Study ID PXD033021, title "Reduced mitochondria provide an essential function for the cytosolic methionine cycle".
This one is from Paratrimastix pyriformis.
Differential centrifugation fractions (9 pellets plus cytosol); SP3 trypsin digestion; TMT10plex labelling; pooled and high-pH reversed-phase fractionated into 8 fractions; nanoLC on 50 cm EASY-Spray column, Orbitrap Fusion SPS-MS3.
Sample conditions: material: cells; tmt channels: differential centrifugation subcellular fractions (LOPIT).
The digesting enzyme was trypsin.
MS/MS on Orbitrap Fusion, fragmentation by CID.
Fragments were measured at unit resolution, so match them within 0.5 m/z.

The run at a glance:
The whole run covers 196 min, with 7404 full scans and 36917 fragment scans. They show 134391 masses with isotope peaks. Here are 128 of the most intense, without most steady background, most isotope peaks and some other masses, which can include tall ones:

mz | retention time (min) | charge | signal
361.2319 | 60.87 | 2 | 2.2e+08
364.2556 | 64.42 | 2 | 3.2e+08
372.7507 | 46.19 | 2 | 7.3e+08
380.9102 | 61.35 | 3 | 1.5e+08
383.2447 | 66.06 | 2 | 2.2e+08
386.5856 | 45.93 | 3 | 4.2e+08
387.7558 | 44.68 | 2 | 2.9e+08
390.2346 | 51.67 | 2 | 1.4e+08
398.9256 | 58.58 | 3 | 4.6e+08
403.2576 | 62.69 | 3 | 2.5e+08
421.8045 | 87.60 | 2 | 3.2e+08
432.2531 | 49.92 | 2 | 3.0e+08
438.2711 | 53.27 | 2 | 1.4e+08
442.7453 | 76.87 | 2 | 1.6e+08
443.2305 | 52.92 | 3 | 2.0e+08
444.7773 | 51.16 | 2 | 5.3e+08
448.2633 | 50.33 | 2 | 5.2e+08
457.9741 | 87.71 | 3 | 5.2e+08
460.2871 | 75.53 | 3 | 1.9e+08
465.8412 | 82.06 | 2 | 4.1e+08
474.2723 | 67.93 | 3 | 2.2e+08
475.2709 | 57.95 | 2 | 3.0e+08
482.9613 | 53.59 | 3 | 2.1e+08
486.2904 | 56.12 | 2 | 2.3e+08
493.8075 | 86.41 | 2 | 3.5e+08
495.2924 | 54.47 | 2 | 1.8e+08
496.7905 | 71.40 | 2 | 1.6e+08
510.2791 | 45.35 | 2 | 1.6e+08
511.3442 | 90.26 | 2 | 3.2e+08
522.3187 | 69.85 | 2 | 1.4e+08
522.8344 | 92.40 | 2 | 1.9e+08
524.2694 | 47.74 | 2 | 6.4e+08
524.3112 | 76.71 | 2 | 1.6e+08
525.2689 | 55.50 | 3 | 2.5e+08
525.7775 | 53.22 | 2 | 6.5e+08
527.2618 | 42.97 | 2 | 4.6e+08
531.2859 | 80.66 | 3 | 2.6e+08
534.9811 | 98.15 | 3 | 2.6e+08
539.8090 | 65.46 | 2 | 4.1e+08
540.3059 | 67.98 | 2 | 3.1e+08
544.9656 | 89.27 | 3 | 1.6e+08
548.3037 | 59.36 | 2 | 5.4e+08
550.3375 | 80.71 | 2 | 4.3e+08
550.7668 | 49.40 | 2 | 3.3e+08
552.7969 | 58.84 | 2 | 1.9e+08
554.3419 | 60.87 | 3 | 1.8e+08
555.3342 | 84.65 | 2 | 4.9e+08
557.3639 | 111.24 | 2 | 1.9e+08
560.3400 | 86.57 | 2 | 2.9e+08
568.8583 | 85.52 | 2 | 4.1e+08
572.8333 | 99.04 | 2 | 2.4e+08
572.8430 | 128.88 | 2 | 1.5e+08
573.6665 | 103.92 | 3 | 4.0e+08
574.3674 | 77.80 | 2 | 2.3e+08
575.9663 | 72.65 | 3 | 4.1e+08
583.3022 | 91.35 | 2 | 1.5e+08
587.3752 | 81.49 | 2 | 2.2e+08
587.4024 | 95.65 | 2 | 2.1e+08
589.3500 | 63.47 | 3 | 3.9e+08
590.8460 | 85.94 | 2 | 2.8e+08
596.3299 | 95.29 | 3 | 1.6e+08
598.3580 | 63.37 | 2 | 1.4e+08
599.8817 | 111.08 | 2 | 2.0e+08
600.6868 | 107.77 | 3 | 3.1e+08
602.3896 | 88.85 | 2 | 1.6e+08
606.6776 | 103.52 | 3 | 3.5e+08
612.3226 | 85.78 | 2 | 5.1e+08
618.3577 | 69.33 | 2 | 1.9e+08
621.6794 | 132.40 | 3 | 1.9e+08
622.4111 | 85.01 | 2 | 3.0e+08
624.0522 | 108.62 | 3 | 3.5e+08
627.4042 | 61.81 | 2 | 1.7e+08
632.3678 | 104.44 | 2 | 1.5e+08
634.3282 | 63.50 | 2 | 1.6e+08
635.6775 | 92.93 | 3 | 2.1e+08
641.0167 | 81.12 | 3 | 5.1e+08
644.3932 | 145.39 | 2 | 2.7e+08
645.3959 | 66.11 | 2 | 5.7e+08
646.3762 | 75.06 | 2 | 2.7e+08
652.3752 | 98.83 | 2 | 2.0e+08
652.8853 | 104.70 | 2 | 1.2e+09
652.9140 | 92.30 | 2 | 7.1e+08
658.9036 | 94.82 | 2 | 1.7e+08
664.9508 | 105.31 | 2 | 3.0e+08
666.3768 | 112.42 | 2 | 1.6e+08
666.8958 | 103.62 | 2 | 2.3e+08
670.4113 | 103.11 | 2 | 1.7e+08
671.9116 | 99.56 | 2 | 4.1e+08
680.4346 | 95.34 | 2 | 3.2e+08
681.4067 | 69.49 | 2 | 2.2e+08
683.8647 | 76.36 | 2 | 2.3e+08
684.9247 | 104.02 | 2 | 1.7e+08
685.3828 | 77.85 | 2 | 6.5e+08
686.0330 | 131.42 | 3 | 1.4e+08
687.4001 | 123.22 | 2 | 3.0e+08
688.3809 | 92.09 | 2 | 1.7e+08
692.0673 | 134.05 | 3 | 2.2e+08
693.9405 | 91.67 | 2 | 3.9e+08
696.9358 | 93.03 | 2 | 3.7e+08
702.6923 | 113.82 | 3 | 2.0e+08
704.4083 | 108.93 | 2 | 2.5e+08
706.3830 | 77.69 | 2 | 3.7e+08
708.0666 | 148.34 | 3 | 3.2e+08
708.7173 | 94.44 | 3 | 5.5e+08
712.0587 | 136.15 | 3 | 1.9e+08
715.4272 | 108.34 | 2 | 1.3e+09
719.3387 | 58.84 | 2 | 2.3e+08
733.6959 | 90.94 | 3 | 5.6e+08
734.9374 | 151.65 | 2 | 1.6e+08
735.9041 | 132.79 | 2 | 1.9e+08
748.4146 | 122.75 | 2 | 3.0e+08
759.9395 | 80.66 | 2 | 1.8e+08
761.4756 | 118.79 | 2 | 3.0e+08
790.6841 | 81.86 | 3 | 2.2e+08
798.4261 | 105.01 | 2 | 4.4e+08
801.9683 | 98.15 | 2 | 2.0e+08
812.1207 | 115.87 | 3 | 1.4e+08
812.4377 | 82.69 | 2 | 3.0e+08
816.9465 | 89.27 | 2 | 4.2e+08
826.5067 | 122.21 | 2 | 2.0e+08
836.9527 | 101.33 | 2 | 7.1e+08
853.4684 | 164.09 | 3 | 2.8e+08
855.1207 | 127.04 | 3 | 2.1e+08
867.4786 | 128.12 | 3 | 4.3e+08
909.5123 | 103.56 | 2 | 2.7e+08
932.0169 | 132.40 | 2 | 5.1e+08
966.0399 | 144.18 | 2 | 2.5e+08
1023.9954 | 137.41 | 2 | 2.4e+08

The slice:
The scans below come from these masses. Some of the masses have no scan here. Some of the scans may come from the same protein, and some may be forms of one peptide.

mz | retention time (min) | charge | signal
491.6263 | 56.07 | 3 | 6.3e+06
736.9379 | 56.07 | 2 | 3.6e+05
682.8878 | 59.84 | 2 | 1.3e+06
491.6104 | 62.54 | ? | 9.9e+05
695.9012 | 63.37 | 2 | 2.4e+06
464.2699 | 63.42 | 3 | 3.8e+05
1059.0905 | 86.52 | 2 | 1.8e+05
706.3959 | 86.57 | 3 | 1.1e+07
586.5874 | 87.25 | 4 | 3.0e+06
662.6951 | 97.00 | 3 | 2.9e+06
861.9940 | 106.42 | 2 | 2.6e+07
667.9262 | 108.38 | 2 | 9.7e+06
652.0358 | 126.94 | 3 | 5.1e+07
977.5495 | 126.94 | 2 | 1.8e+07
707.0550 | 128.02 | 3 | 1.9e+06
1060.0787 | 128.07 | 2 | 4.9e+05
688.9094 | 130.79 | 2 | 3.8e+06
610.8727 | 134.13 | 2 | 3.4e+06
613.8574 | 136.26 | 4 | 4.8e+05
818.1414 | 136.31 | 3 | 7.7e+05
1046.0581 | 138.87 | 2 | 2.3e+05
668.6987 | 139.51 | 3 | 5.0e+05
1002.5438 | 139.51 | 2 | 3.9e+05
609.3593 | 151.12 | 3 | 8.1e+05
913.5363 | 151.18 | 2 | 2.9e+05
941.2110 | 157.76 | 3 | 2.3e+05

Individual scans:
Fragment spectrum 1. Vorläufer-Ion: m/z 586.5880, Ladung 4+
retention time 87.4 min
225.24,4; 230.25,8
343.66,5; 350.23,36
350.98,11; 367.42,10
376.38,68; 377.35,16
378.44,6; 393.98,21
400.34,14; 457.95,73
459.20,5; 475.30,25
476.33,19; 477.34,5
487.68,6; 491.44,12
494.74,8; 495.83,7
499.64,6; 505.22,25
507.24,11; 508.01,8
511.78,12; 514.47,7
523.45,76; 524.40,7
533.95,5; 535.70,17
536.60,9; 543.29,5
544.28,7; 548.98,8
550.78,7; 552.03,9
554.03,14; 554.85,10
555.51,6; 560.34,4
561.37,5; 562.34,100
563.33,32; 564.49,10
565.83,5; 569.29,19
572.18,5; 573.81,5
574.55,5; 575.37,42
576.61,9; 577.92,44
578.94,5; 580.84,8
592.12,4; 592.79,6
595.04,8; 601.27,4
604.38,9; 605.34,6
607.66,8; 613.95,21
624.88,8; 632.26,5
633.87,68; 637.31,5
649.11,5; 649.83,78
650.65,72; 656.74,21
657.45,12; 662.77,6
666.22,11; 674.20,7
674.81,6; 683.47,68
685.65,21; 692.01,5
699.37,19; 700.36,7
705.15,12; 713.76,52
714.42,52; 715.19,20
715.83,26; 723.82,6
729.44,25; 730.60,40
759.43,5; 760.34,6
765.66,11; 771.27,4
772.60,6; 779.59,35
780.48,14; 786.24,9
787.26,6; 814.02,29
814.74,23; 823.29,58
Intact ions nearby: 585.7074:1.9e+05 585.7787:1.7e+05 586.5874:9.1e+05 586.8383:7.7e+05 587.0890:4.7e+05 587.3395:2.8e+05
Matches:
#1 [TMT6plex]-K[TMT6plex]VLDVGIDAGMSHGEK[TMT6plex] [0.99]
Fragment annotation: y4²⁺ 350.23, y1 376.38, y1 M+1 377.35, b3²⁺ 400.34, b4²⁺ 457.95, y2 505.22, y8²⁺ 523.45, y3 562.34, y3 M+1 563.33, y9²⁺ 580.84, b8²⁺ 649.83, y11²⁺ 666.22, b9²⁺ 685.65, y4 699.37, y4 M+1 700.36, b10²⁺ 713.76, b11²⁺ 779.59, y5 786.24, y5 M+1 787.26, b12²⁺ 823.29

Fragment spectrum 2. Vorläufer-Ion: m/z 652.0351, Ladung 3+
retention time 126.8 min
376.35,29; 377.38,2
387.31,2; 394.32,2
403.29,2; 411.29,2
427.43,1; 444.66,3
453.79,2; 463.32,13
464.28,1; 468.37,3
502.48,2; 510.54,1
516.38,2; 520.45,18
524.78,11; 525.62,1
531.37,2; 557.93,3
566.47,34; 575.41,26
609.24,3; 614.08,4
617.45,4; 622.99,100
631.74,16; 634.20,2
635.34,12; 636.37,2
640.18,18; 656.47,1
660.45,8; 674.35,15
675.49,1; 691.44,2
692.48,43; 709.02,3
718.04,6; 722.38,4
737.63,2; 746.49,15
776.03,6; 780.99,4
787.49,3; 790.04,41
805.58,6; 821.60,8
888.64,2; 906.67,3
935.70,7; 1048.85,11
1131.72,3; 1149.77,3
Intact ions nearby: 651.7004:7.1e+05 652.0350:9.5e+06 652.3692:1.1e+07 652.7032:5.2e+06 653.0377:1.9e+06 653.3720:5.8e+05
Matches:
#1 [TMT6plex]-YSEIVNLTLGDGSK[TMT6plex] [0.99]
Fragment annotation: y1 376.35, y1 M+1 377.38, y6²⁺ 403.29, y2 463.32, y2 M+1 464.28, y3-H2O 502.48, y3 520.45, b7²⁺ 524.78, b8-H2O²⁺ 566.47, b8²⁺ 575.41, b3 609.24, b9-H2O²⁺ 622.99, b9²⁺ 631.74, y4 635.34, y4 M+1 636.37, b10²⁺ 660.45, y5-H2O 674.35, y5-H2O M+1 675.49, y5 692.48, b11-H2O²⁺ 709.02, b11²⁺ 718.04, b4 722.38, b12²⁺ 746.49, y6-H2O 787.49, b13²⁺ 790.04, y6 805.58, b5 821.60, y7 906.67, b6 935.70, b7 1048.85, b8-H2O 1131.72, b8 1149.77

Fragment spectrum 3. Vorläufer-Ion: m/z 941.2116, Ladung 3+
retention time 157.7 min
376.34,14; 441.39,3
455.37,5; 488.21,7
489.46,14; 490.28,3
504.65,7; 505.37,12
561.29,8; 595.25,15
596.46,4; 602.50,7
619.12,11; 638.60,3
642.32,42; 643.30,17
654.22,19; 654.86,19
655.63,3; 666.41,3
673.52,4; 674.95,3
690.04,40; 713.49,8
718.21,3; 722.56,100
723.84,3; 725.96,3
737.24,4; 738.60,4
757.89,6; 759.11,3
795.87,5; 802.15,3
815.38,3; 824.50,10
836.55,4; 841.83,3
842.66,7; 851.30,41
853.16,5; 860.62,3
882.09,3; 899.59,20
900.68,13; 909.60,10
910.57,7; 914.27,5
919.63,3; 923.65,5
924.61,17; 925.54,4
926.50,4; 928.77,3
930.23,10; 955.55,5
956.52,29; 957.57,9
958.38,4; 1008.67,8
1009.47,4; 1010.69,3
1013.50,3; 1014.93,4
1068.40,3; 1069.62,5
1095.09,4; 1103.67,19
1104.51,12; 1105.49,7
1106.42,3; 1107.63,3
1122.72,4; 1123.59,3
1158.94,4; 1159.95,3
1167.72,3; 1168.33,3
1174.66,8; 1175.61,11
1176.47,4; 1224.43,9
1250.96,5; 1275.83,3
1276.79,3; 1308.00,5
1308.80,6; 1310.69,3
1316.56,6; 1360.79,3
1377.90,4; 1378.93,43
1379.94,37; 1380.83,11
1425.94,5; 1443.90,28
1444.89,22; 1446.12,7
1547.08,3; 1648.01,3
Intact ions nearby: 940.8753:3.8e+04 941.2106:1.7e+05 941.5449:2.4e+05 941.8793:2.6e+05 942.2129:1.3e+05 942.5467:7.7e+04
Matches:
#1 [TMT6plex]-AELVPGLVLDAAPATAM[Oxidation]GPEAILK[TMT6plex] [0.99]
Fragment annotation: y1 376.34, y2 489.46, y2 M+1 490.28, y3 602.50, b10²⁺ 619.12, b4 642.32, b4 M+1 643.30, y4 673.52, b12²⁺ 690.04, y12²⁺ 722.56, b13²⁺ 738.60, b15²⁺ 824.50, y15²⁺ or b16-H2O²⁺ 851.30, y6 899.59, y6 M+1 900.68, b7 909.60, b7 M+1 910.57, b17-H2O²⁺ 924.61, y7 956.52, y7 M+1 957.57, b8 1008.67, b8 M+1 1009.47, y8 1103.67, y8 M+1 1104.51, y9 1174.66, y10 1275.83, b11 1308.00, b12 1378.93, b12 M+1 1379.94, y12 1443.90, y12 M+1 1444.89, b14 1547.08, b15 1648.01

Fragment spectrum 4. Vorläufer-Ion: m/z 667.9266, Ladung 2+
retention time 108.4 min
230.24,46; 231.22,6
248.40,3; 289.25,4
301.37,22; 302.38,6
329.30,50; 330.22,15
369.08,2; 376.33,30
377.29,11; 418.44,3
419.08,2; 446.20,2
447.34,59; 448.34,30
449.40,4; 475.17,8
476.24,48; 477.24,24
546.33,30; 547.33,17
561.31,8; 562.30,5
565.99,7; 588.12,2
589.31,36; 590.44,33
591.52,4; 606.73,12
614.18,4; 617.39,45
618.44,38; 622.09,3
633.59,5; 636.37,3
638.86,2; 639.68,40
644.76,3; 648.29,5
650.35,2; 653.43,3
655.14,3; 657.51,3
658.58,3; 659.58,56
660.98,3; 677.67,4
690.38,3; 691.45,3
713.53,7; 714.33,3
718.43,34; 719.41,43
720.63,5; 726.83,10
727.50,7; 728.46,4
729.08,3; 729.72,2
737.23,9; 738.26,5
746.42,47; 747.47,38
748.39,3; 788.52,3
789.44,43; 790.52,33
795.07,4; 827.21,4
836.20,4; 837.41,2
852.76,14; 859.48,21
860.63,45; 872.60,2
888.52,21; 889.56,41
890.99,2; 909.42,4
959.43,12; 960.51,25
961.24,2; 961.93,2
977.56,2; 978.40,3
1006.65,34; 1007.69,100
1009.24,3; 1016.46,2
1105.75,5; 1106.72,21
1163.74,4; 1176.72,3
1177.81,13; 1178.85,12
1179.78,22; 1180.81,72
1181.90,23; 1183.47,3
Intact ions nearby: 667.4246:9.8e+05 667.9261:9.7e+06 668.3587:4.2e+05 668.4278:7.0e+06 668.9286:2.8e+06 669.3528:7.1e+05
Matches:
#1 [TMT6plex]-VFIEAVAK[TMT6plex] [0.99]
Fragment annotation: b1 329.30, y1 376.33, y2 447.34, b2 476.24, y3 546.33, a3 561.31, b3 589.31, y4 617.39, a4 690.38, b4 718.43, y5 746.42, b5 789.44, y6 859.48, b6 888.52, b7 959.43, y7 1006.65

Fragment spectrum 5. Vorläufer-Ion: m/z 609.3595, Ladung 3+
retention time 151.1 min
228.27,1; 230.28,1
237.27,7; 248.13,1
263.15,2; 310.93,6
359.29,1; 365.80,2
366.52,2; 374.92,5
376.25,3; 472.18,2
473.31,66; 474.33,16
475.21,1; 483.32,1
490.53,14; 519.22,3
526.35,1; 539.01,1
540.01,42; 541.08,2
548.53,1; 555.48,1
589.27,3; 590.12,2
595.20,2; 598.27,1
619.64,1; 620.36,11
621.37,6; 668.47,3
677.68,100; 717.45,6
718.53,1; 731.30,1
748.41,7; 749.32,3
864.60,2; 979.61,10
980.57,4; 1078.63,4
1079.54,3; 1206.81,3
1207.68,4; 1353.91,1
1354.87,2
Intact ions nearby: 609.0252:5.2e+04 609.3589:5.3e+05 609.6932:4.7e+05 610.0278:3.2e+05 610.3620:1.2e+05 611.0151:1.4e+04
Matches:
#1 [TMT6plex]-LFVQFDVQFPK[TMT6plex] [0.99]
Fragment annotation: y2²⁺ 237.27, y3²⁺ 310.93, y4²⁺ 374.92, y1 376.25, y2 473.31, y2 M+1 474.33, b6²⁺ 490.53, b7²⁺ 540.01, b3 589.27, y3 620.36, b9-H2O²⁺ 668.47, b9²⁺ 677.68, b4 717.45, b4 M+1 718.53, y4 748.41, y4 M+1 749.32, b6 979.61, b6 M+1 980.57, b7 1078.63, b7 M+1 1079.54, b8 1206.81

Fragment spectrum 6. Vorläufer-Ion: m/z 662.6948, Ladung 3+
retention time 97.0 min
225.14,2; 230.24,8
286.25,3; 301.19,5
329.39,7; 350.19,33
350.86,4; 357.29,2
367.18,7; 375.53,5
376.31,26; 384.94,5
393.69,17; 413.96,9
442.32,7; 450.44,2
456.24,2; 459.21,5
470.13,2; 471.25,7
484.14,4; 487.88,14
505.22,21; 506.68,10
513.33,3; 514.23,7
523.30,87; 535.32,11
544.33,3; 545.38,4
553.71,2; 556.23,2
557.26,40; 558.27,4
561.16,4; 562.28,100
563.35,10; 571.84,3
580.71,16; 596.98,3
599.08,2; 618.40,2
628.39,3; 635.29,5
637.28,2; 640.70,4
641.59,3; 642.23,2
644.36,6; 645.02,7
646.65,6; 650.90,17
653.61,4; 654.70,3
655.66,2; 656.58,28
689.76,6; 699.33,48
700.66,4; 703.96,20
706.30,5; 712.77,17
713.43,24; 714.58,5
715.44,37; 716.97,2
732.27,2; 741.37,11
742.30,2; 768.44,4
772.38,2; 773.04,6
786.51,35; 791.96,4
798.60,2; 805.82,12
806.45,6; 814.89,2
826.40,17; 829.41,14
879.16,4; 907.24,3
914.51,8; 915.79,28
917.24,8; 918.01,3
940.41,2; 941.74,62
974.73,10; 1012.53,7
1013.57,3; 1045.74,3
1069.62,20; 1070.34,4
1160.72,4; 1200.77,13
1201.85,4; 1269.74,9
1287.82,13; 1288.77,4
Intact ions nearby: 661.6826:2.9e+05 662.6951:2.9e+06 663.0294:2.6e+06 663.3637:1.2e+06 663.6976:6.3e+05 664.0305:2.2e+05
Against scan 1, this peptide measures about 357.26 Da lighter. The peaks in common include scan 1's y1, y2, y3, y4, y4²⁺, y5, y8²⁺ and y9²⁺. Shifted by that mass, divided by the ion's charge: scan 1's b9²⁺ to 506.68 (b8²⁺ here), b10²⁺ to 535.32 (b9²⁺ here), y11²⁺ to 487.88 (y7²⁺ here).
Matches:
#1 [TMT6plex]-VLDVGIDAGMSHGEK[TMT6plex] [0.99]
Fragment annotation: a1 301.19, b1 329.39, y4²⁺ 350.19, y1 376.31, y5²⁺ 393.69, b6²⁺ 413.96, b2 442.32, y7²⁺ 487.88, y2 505.22, b8²⁺ 506.68, y8²⁺ 523.30, b9²⁺ 535.32, y3-H2O 544.33, b3 557.26, b3 M+1 558.27, y3 562.28, y3 M+1 563.35, y9²⁺ 580.71, b4 656.58, y4 699.33, b12-H2O²⁺ 703.96, b12²⁺ 712.77, b5 713.43, b5 M+1 714.58, y12²⁺ 715.44, b13²⁺ 741.37, y5-H2O 768.44, y13²⁺ 773.04, y5 786.51, b14²⁺ 805.82, b6 826.40, y14²⁺ 829.41, y6 917.24, b7 941.74, y7 974.73, b8 1012.53, b8 M+1 1013.57, b9 1069.62, y9 1160.72, b10 1200.77, b10 M+1 1201.85, b11-H2O 1269.74, b11 1287.82, b11 M+1 1288.77

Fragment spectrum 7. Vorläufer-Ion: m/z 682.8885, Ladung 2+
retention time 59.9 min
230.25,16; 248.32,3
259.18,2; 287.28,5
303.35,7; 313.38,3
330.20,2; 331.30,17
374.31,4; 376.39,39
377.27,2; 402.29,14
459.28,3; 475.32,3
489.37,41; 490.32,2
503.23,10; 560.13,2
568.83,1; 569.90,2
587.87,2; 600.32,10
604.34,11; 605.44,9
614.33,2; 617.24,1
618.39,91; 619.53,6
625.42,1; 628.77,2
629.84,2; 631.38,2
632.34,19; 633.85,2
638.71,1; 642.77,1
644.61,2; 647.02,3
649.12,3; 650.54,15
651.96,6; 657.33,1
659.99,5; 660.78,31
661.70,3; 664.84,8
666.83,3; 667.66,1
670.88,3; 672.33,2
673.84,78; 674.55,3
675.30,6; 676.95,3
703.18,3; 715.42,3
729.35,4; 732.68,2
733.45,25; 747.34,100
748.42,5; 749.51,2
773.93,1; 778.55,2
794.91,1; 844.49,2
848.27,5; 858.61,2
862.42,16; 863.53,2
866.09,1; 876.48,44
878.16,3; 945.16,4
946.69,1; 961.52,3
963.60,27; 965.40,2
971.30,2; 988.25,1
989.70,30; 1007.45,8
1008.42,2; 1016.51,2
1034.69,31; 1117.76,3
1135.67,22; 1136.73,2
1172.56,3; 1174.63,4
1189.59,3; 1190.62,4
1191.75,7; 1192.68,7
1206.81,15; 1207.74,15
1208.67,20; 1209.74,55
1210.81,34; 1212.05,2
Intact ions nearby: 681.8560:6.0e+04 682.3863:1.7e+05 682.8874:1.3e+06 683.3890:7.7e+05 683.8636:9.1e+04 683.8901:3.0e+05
Matches:
#1 [TMT6plex]-TATEDEIK[TMT6plex] [0.99]
Fragment annotation: a1 303.35, b1 331.30, a2 374.31, y1 376.39, y1 M+1 377.27, b2 402.29, a3 475.32, y2 489.37, y2 M+1 490.32, b3 503.23, y3-H2O 600.32, a4 604.34, b4-H2O 614.33, y3 618.39, y3 M+1 619.53, b4 632.34, precursor-H2O²⁺ 673.84, y4-H2O 715.42, b5-H2O 729.35, y4 733.45, b5 747.34, b5 M+1 748.42, y5-H2O 844.49, y5 862.42, y5 M+1 863.53, b6 876.48, a7 961.52, y6 963.60, b7 989.70, y7-H2O 1016.51, y7 1034.69

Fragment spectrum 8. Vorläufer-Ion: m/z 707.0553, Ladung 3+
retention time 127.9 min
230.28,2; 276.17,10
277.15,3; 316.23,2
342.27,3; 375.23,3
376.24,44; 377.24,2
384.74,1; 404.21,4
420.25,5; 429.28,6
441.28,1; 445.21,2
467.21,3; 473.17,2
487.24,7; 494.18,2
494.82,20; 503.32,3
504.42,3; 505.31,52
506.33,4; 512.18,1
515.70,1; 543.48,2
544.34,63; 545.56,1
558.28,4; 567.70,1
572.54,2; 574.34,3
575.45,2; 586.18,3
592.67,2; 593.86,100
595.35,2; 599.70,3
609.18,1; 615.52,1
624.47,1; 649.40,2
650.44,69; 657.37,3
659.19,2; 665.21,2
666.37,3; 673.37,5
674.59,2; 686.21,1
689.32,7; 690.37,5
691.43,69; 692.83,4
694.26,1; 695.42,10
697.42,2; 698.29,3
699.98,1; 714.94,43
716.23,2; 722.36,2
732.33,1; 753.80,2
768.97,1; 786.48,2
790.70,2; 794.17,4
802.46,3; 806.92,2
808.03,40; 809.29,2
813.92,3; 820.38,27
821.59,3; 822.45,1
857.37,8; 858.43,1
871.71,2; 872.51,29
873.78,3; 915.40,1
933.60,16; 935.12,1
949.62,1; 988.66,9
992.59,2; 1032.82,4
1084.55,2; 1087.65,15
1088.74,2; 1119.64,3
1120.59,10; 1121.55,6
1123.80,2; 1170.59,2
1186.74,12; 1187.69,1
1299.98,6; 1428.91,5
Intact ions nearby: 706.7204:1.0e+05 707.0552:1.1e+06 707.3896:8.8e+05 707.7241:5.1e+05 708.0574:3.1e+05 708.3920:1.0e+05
Matches:
#1 [TMT6plex]-QEPTTAMVVIEWEK[TMT6plex] [0.99]
Fragment annotation: y1 376.24, y1 M+1 377.24, b7²⁺ 494.82, y2 505.31, y2 M+1 506.33, b8²⁺ 544.34, b9²⁺ 593.86, b10²⁺ 650.44, y3-H2O 673.37, y3 691.43, b11²⁺ 714.94, y4-H2O 802.46, b12²⁺ 808.03, y4 820.38, b6 857.37, b6 M+1 858.43, b13²⁺ or y13-H2O²⁺ 872.51, y5 933.60, b7 988.66, y6 1032.82, b8 1087.65, b8 M+1 1088.74, b9 1186.74, b9 M+1 1187.69, b11 1428.91

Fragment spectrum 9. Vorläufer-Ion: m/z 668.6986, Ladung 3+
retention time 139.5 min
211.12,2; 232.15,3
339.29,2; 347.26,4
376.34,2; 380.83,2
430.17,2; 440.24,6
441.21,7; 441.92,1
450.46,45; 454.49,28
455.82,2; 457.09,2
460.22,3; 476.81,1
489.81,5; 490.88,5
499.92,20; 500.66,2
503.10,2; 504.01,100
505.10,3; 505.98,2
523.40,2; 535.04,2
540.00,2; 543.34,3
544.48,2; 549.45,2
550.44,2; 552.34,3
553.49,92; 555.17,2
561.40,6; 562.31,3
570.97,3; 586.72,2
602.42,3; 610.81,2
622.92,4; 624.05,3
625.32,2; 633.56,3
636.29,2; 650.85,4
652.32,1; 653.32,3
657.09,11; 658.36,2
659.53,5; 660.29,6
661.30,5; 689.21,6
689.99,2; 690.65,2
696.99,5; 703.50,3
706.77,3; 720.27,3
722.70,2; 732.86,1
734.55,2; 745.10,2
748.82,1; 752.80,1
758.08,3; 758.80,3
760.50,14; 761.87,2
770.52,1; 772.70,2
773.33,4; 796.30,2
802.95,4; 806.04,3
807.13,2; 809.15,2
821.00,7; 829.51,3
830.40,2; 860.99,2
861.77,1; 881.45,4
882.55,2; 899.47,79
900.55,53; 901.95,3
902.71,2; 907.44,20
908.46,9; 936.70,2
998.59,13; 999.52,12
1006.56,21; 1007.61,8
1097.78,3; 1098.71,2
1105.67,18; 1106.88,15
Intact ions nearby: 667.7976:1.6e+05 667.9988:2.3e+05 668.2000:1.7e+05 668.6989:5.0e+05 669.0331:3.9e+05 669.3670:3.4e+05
Matches:
#1 [TMT6plex]-EALC[Carbamidomethyl]GFVVPIQTLDGR [0.99]
Fragment annotation: y2 232.15, y3 347.26, y8²⁺ 450.46, b6²⁺ 454.49, y4 460.22, y9²⁺ 499.92, b7²⁺ 504.01, b8²⁺ 553.49, y5 561.40, y5 M+1 562.31, y11²⁺ 622.92, b4 703.50, b5 760.50, y8 899.47, y8 M+1 900.55, b6 907.44, b6 M+1 908.46, y9 998.59, b7 1006.56, b7 M+1 1007.61, y10 1097.78, y10 M+1 1098.71, b8 1105.67

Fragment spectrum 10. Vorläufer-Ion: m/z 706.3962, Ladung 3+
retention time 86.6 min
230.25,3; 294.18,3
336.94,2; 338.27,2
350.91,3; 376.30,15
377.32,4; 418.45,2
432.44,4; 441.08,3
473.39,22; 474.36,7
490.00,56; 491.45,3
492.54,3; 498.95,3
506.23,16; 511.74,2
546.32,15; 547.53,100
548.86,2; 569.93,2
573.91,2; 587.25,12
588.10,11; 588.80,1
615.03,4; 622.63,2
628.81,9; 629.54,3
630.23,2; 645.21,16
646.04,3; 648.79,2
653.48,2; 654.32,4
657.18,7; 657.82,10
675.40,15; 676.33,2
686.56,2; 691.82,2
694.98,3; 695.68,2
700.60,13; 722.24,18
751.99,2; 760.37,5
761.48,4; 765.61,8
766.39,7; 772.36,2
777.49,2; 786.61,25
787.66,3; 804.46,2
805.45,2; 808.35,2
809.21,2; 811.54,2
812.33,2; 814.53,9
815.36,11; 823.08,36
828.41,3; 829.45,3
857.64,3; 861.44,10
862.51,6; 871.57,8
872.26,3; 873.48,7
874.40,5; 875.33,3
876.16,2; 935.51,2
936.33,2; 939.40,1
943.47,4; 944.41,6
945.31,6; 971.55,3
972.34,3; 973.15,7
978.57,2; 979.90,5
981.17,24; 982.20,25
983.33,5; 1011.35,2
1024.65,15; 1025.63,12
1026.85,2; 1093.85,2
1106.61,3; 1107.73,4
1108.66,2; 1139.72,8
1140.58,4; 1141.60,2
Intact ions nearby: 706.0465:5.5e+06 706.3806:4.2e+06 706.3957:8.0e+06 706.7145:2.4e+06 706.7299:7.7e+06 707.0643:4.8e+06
Matches:
#1 [TMT6plex]-K[TMT6plex]IYDDYGEEGLK[TMT6plex] [0.99]
Fragment annotation: b1²⁺ 294.18, y1 376.30, y1 M+1 377.32, b4²⁺ 490.00, y3 546.32, b5²⁺ 547.53, b6²⁺ 628.81, b7²⁺ 657.82, y4 675.40, y4 M+1 676.33, b8²⁺ 722.24, b9²⁺ 786.61, y5 804.46, b10²⁺ 815.36, y6 861.44, b11²⁺ 871.57, b4 978.57, y7 1024.65, y7 M+1 1025.63

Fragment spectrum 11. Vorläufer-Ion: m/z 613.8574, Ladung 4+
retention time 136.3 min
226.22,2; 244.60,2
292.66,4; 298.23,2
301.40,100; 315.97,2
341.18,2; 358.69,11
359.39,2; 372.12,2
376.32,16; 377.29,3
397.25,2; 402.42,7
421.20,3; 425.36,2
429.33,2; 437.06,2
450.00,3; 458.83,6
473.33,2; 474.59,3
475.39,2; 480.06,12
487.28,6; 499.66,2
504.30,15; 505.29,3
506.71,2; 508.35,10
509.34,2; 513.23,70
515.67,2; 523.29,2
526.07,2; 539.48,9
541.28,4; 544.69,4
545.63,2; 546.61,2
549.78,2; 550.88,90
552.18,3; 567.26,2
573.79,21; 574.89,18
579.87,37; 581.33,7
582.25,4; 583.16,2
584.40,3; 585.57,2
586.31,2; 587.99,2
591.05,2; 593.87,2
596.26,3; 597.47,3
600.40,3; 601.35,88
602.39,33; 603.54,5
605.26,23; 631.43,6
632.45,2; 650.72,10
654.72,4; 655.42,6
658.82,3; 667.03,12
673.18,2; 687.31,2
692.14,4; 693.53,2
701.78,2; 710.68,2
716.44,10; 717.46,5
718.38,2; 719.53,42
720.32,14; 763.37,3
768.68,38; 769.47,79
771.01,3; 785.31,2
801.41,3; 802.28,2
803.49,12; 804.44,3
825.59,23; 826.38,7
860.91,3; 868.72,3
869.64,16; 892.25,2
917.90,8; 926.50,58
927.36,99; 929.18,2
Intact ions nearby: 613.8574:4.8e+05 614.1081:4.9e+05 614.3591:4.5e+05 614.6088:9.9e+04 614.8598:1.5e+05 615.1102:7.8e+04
Matches:
#1 [TMT6plex]-FK[TMT6plex]DLGAAFEVLSDPQK[TMT6plex] [0.99]
Fragment annotation: y3²⁺ 301.40, y1 376.32, y2-NH3 487.28, y2 504.30, y2 M+1 505.29, y7²⁺ 508.35, y3-NH3 584.40, y3 601.35, y3 M+1 602.39, y4 716.44, b9²⁺ 719.53, b10²⁺ 768.68, y5 803.49, y5 M+1 804.44, b11²⁺ 825.59, b13²⁺ 926.50

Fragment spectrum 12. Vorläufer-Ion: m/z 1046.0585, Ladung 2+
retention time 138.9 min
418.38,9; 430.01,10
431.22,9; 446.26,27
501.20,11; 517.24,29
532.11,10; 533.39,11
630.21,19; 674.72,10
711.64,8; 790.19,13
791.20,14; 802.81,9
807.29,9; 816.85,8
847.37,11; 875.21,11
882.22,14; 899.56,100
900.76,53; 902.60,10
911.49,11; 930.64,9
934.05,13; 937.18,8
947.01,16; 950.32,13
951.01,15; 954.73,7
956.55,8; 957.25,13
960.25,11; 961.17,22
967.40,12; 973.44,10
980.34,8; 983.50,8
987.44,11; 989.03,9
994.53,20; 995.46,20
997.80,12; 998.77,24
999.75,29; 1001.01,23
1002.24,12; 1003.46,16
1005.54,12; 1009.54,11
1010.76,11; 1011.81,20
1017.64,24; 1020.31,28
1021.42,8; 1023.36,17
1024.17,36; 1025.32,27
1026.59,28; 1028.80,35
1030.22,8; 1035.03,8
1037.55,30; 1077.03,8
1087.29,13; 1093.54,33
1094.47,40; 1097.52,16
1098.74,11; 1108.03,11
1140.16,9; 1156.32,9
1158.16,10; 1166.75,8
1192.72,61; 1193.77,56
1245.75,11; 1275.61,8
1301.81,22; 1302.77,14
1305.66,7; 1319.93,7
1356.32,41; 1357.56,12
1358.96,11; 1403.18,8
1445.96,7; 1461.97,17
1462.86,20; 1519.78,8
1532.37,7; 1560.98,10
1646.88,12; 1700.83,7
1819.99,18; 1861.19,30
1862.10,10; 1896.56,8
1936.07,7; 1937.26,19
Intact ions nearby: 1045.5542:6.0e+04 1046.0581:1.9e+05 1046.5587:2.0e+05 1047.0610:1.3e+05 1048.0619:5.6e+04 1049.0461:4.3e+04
Against scan 9, this peptide measures about 87.03 Da heavier. The peaks in common include that scan's y8 and y9. Shifted by that mass: scan 9's b5 to 847.37 (b6 here), b6 to 994.53 (b7 here), b7 to 1093.54 (b8 here), b8 to 1192.72 (b9 here).
Matches:
#1 [TMT6plex]-SEALC[Carbamidomethyl]GFVVPIQTLDGR [0.99]
Fragment annotation: a2 418.38, b2 446.26, b3 517.24, b6 847.37, y8 899.56, y8 M+1 900.76, b7 994.53, y9 998.77, b8 1093.54, b9 1192.72, b9 M+1 1193.77, y12 1301.81, y12 M+1 1302.77

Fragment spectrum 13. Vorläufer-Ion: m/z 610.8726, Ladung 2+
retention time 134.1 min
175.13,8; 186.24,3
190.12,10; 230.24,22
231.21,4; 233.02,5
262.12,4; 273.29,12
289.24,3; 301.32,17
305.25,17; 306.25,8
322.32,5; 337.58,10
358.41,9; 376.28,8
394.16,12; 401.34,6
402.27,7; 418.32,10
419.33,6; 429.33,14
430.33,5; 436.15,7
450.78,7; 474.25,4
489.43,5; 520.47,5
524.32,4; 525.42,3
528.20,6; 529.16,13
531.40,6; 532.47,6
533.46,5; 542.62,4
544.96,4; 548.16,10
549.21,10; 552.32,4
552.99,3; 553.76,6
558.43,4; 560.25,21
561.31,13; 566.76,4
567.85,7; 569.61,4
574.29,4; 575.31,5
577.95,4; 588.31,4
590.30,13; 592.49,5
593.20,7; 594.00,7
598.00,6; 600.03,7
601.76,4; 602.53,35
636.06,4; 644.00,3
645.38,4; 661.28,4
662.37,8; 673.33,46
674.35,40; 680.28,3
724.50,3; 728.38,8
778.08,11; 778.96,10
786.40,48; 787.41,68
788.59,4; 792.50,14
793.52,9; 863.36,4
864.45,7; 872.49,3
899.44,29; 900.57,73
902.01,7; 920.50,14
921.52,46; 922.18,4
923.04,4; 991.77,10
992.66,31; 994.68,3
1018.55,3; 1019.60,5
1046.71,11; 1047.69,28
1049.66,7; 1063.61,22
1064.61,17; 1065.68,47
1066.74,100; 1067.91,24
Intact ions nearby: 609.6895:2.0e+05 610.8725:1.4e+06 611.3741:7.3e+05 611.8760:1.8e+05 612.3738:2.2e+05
Matches:
#1 [TMT6plex]-AGAMLLLFR [0.99]
Fragment annotation: y1 175.13, a1 273.29, b1 301.32, b3 429.33, b3 M+1 430.33, b4 560.25, a5 645.38, b5 673.33, b6 786.40, y6 792.50, y6 M+1 793.52, b7 899.44, y8 920.50, a8 1018.55, b8 1046.71

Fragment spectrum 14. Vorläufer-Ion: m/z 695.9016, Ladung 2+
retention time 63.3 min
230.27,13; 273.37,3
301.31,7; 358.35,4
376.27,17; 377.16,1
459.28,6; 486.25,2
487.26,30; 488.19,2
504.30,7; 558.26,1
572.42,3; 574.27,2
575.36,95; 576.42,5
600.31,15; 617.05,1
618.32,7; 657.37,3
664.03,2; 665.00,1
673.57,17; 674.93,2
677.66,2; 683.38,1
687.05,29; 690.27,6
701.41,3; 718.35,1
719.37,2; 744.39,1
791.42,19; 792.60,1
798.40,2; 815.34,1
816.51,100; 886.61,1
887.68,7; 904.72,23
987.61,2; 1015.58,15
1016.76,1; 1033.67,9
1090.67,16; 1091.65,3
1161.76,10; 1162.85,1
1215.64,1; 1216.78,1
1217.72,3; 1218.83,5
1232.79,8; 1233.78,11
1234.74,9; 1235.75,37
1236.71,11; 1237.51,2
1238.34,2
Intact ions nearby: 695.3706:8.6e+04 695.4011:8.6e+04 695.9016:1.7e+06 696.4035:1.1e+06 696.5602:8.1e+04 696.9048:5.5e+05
Matches:
#1 [TMT6plex]-AGELTDAQK[TMT6plex] [0.99]
Fragment annotation: a1 273.37, b1 301.31, y1 376.27, y1 M+1 377.16, a3 459.28, b3 487.26, b3 M+1 488.19, y2 504.30, a4 572.42, y3 575.36, y3 M+1 576.42, b4 600.31, a5 or y4-NH3 673.57, precursor-H2O²⁺ 687.05, y4 690.27, b5 701.41, y5 791.42, y5 M+1 792.60, b6-H2O 798.40, b6 816.51, y6 904.72, a8 987.61, b8 1015.58, b8 M+1 1016.76, y7 1033.67, y8 1090.67, y8 M+1 1091.65

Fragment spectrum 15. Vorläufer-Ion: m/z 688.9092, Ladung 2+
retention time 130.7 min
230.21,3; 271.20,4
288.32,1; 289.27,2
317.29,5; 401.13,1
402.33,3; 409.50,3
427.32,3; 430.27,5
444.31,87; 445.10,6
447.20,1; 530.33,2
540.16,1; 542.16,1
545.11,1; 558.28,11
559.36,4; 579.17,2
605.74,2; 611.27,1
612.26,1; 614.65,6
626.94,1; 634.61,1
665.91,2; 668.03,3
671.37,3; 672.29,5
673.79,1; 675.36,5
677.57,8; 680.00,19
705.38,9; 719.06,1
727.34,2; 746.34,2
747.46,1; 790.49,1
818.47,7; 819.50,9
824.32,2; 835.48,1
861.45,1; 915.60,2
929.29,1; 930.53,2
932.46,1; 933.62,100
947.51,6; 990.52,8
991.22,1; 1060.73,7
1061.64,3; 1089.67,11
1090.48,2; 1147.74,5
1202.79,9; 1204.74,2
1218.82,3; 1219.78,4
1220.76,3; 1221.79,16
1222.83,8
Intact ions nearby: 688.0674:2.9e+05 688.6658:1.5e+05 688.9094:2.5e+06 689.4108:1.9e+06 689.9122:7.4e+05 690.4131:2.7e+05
Matches:
#1 [TMT6plex]-SLQFLDGVLR [0.99]
Fragment annotation: a1 289.27, b1 317.29, a2 402.33, y4-NH3 427.32, b2 430.27, y4 444.31, b3 558.28, y6 672.29, a4 677.57, precursor-H2O²⁺ 680.00, b4 705.38, b5 818.47, y7 819.50, b6 933.62, y8 947.51, b7 990.52, y9 1060.73, b8 1089.67, b8 M+1 1090.48, b9 1202.79

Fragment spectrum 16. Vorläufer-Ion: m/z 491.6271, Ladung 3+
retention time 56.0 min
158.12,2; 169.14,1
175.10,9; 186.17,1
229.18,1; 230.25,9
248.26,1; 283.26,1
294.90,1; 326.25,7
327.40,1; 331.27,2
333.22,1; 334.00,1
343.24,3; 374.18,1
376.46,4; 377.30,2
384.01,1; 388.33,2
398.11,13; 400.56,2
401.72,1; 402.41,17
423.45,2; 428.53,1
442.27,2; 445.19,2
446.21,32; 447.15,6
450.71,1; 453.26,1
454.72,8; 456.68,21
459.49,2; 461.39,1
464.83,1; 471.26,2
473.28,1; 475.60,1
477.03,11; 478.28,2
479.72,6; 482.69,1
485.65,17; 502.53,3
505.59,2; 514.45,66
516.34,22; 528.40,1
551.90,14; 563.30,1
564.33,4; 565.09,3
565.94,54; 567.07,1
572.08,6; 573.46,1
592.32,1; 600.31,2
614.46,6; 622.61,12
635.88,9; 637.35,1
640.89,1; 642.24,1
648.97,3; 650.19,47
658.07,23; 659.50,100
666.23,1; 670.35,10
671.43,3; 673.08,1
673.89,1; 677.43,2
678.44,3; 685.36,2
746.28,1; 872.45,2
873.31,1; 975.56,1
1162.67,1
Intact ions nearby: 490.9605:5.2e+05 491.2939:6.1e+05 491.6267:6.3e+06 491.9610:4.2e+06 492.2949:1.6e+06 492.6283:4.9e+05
Matches:
#1 [TMT6plex]-TDK[TMT6plex]PMVPAR [0.99]
Fragment annotation: y1 175.10, y3-NH3 326.25, y3 343.24, b3²⁺ 402.41, b2 446.21, b2 M+1 447.15, precursor-H2O³⁺ 485.65, y7²⁺ 514.45, b5²⁺ 516.34, b6²⁺ 565.94, y8²⁺ 572.08, b7²⁺ 614.46, b8²⁺ 650.19, y6 670.35, y6 M+1 671.43

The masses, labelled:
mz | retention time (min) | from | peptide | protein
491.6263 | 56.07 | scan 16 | [TMT6plex]-TDK[TMT6plex]PMVPAR | 6-deoxyerythronolide-B synthase EryA1 (A0ABQ8UUU9)
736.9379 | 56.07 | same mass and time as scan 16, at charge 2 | [TMT6plex]-TDK[TMT6plex]PMVPAR | 6-deoxyerythronolide-B synthase EryA1 (A0ABQ8UUU9)
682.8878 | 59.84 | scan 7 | [TMT6plex]-TATEDEIK[TMT6plex] | DnaJ subfamily A member 2 (A0ABQ8UVP4)
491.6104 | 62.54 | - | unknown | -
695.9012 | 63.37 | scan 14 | [TMT6plex]-AGELTDAQK[TMT6plex] | DnaJ subfamily A member 2 (A0ABQ8UVP4)
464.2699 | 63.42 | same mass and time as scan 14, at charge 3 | [TMT6plex]-AGELTDAQK[TMT6plex] | DnaJ subfamily A member 2 (A0ABQ8UVP4)
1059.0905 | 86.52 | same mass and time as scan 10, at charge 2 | [TMT6plex]-K[TMT6plex]IYDDYGEEGLK[TMT6plex] | DnaJ subfamily A member 2 (A0ABQ8UVP4)
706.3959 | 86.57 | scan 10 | [TMT6plex]-K[TMT6plex]IYDDYGEEGLK[TMT6plex] | DnaJ subfamily A member 2 (A0ABQ8UVP4)
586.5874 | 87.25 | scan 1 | [TMT6plex]-K[TMT6plex]VLDVGIDAGMSHGEK[TMT6plex] | DnaJ subfamily A member 2 (A0ABQ8UVP4)
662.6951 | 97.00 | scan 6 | [TMT6plex]-VLDVGIDAGMSHGEK[TMT6plex] | DnaJ subfamily A member 2 (A0ABQ8UVP4)
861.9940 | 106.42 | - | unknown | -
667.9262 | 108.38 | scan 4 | [TMT6plex]-VFIEAVAK[TMT6plex] | 6-deoxyerythronolide-B synthase EryA1 (A0ABQ8UUU9)
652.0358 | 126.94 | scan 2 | [TMT6plex]-YSEIVNLTLGDGSK[TMT6plex] | Vacuolar proton pump subunit B (A0ABQ8U8N5)
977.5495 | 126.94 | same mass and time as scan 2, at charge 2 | [TMT6plex]-YSEIVNLTLGDGSK[TMT6plex] | Vacuolar proton pump subunit B (A0ABQ8U8N5)
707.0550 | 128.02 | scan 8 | [TMT6plex]-QEPTTAMVVIEWEK[TMT6plex] | 6-deoxyerythronolide-B synthase EryA1 (A0ABQ8UUU9)
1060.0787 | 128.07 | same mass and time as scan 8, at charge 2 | [TMT6plex]-QEPTTAMVVIEWEK[TMT6plex] | 6-deoxyerythronolide-B synthase EryA1 (A0ABQ8UUU9)
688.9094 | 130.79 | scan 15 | [TMT6plex]-SLQFLDGVLR | 6-deoxyerythronolide-B synthase EryA1 (A0ABQ8UUU9)
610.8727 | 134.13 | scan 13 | [TMT6plex]-AGAMLLLFR | 6-deoxyerythronolide-B synthase EryA1 (A0ABQ8UUU9)
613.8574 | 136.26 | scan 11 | [TMT6plex]-FK[TMT6plex]DLGAAFEVLSDPQK[TMT6plex] | DnaJ subfamily A member 2 (A0ABQ8UVP4)
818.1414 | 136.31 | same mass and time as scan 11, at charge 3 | [TMT6plex]-FK[TMT6plex]DLGAAFEVLSDPQK[TMT6plex] | DnaJ subfamily A member 2 (A0ABQ8UVP4)
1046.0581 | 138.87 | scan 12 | [TMT6plex]-SEALC[Carbamidomethyl]GFVVPIQTLDGR | DnaJ subfamily A member 2 (A0ABQ8UVP4)
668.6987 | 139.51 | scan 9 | [TMT6plex]-EALC[Carbamidomethyl]GFVVPIQTLDGR | DnaJ subfamily A member 2 (A0ABQ8UVP4)
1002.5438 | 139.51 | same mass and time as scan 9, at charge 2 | [TMT6plex]-EALC[Carbamidomethyl]GFVVPIQTLDGR | DnaJ subfamily A member 2 (A0ABQ8UVP4)
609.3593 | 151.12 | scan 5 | [TMT6plex]-LFVQFDVQFPK[TMT6plex] | DnaJ subfamily A member 2 (A0ABQ8UVP4)
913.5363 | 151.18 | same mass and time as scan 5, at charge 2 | [TMT6plex]-LFVQFDVQFPK[TMT6plex] | DnaJ subfamily A member 2 (A0ABQ8UVP4)
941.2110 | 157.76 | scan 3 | [TMT6plex]-AELVPGLVLDAAPATAM[Oxidation]GPEAILK[TMT6plex] | 6-deoxyerythronolide-B synthase EryA1 (A0ABQ8UUU9)

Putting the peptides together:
- Scans 1, 5, 6, 7, 9, 10, 11, 12 and 14: 9 peptides of DnaJ subfamily A member 2 (PAPYR_431, A0ABQ8UVP4). These scans cover residues 24-31, 56-71, 73-84, 224-239, 285-301 and 338-357 of its 416 residues.
- Scans 3, 4, 8, 13, 15 and 16: 6 peptides of 6-deoxyerythronolide-B synthase EryA1 (PAPYR_2110, A0ABQ8UUU9). These scans cover residues 4033-4041, 4250-4259, 4647-4660, 4961-4969 and 5007-5038 of its 6229 residues.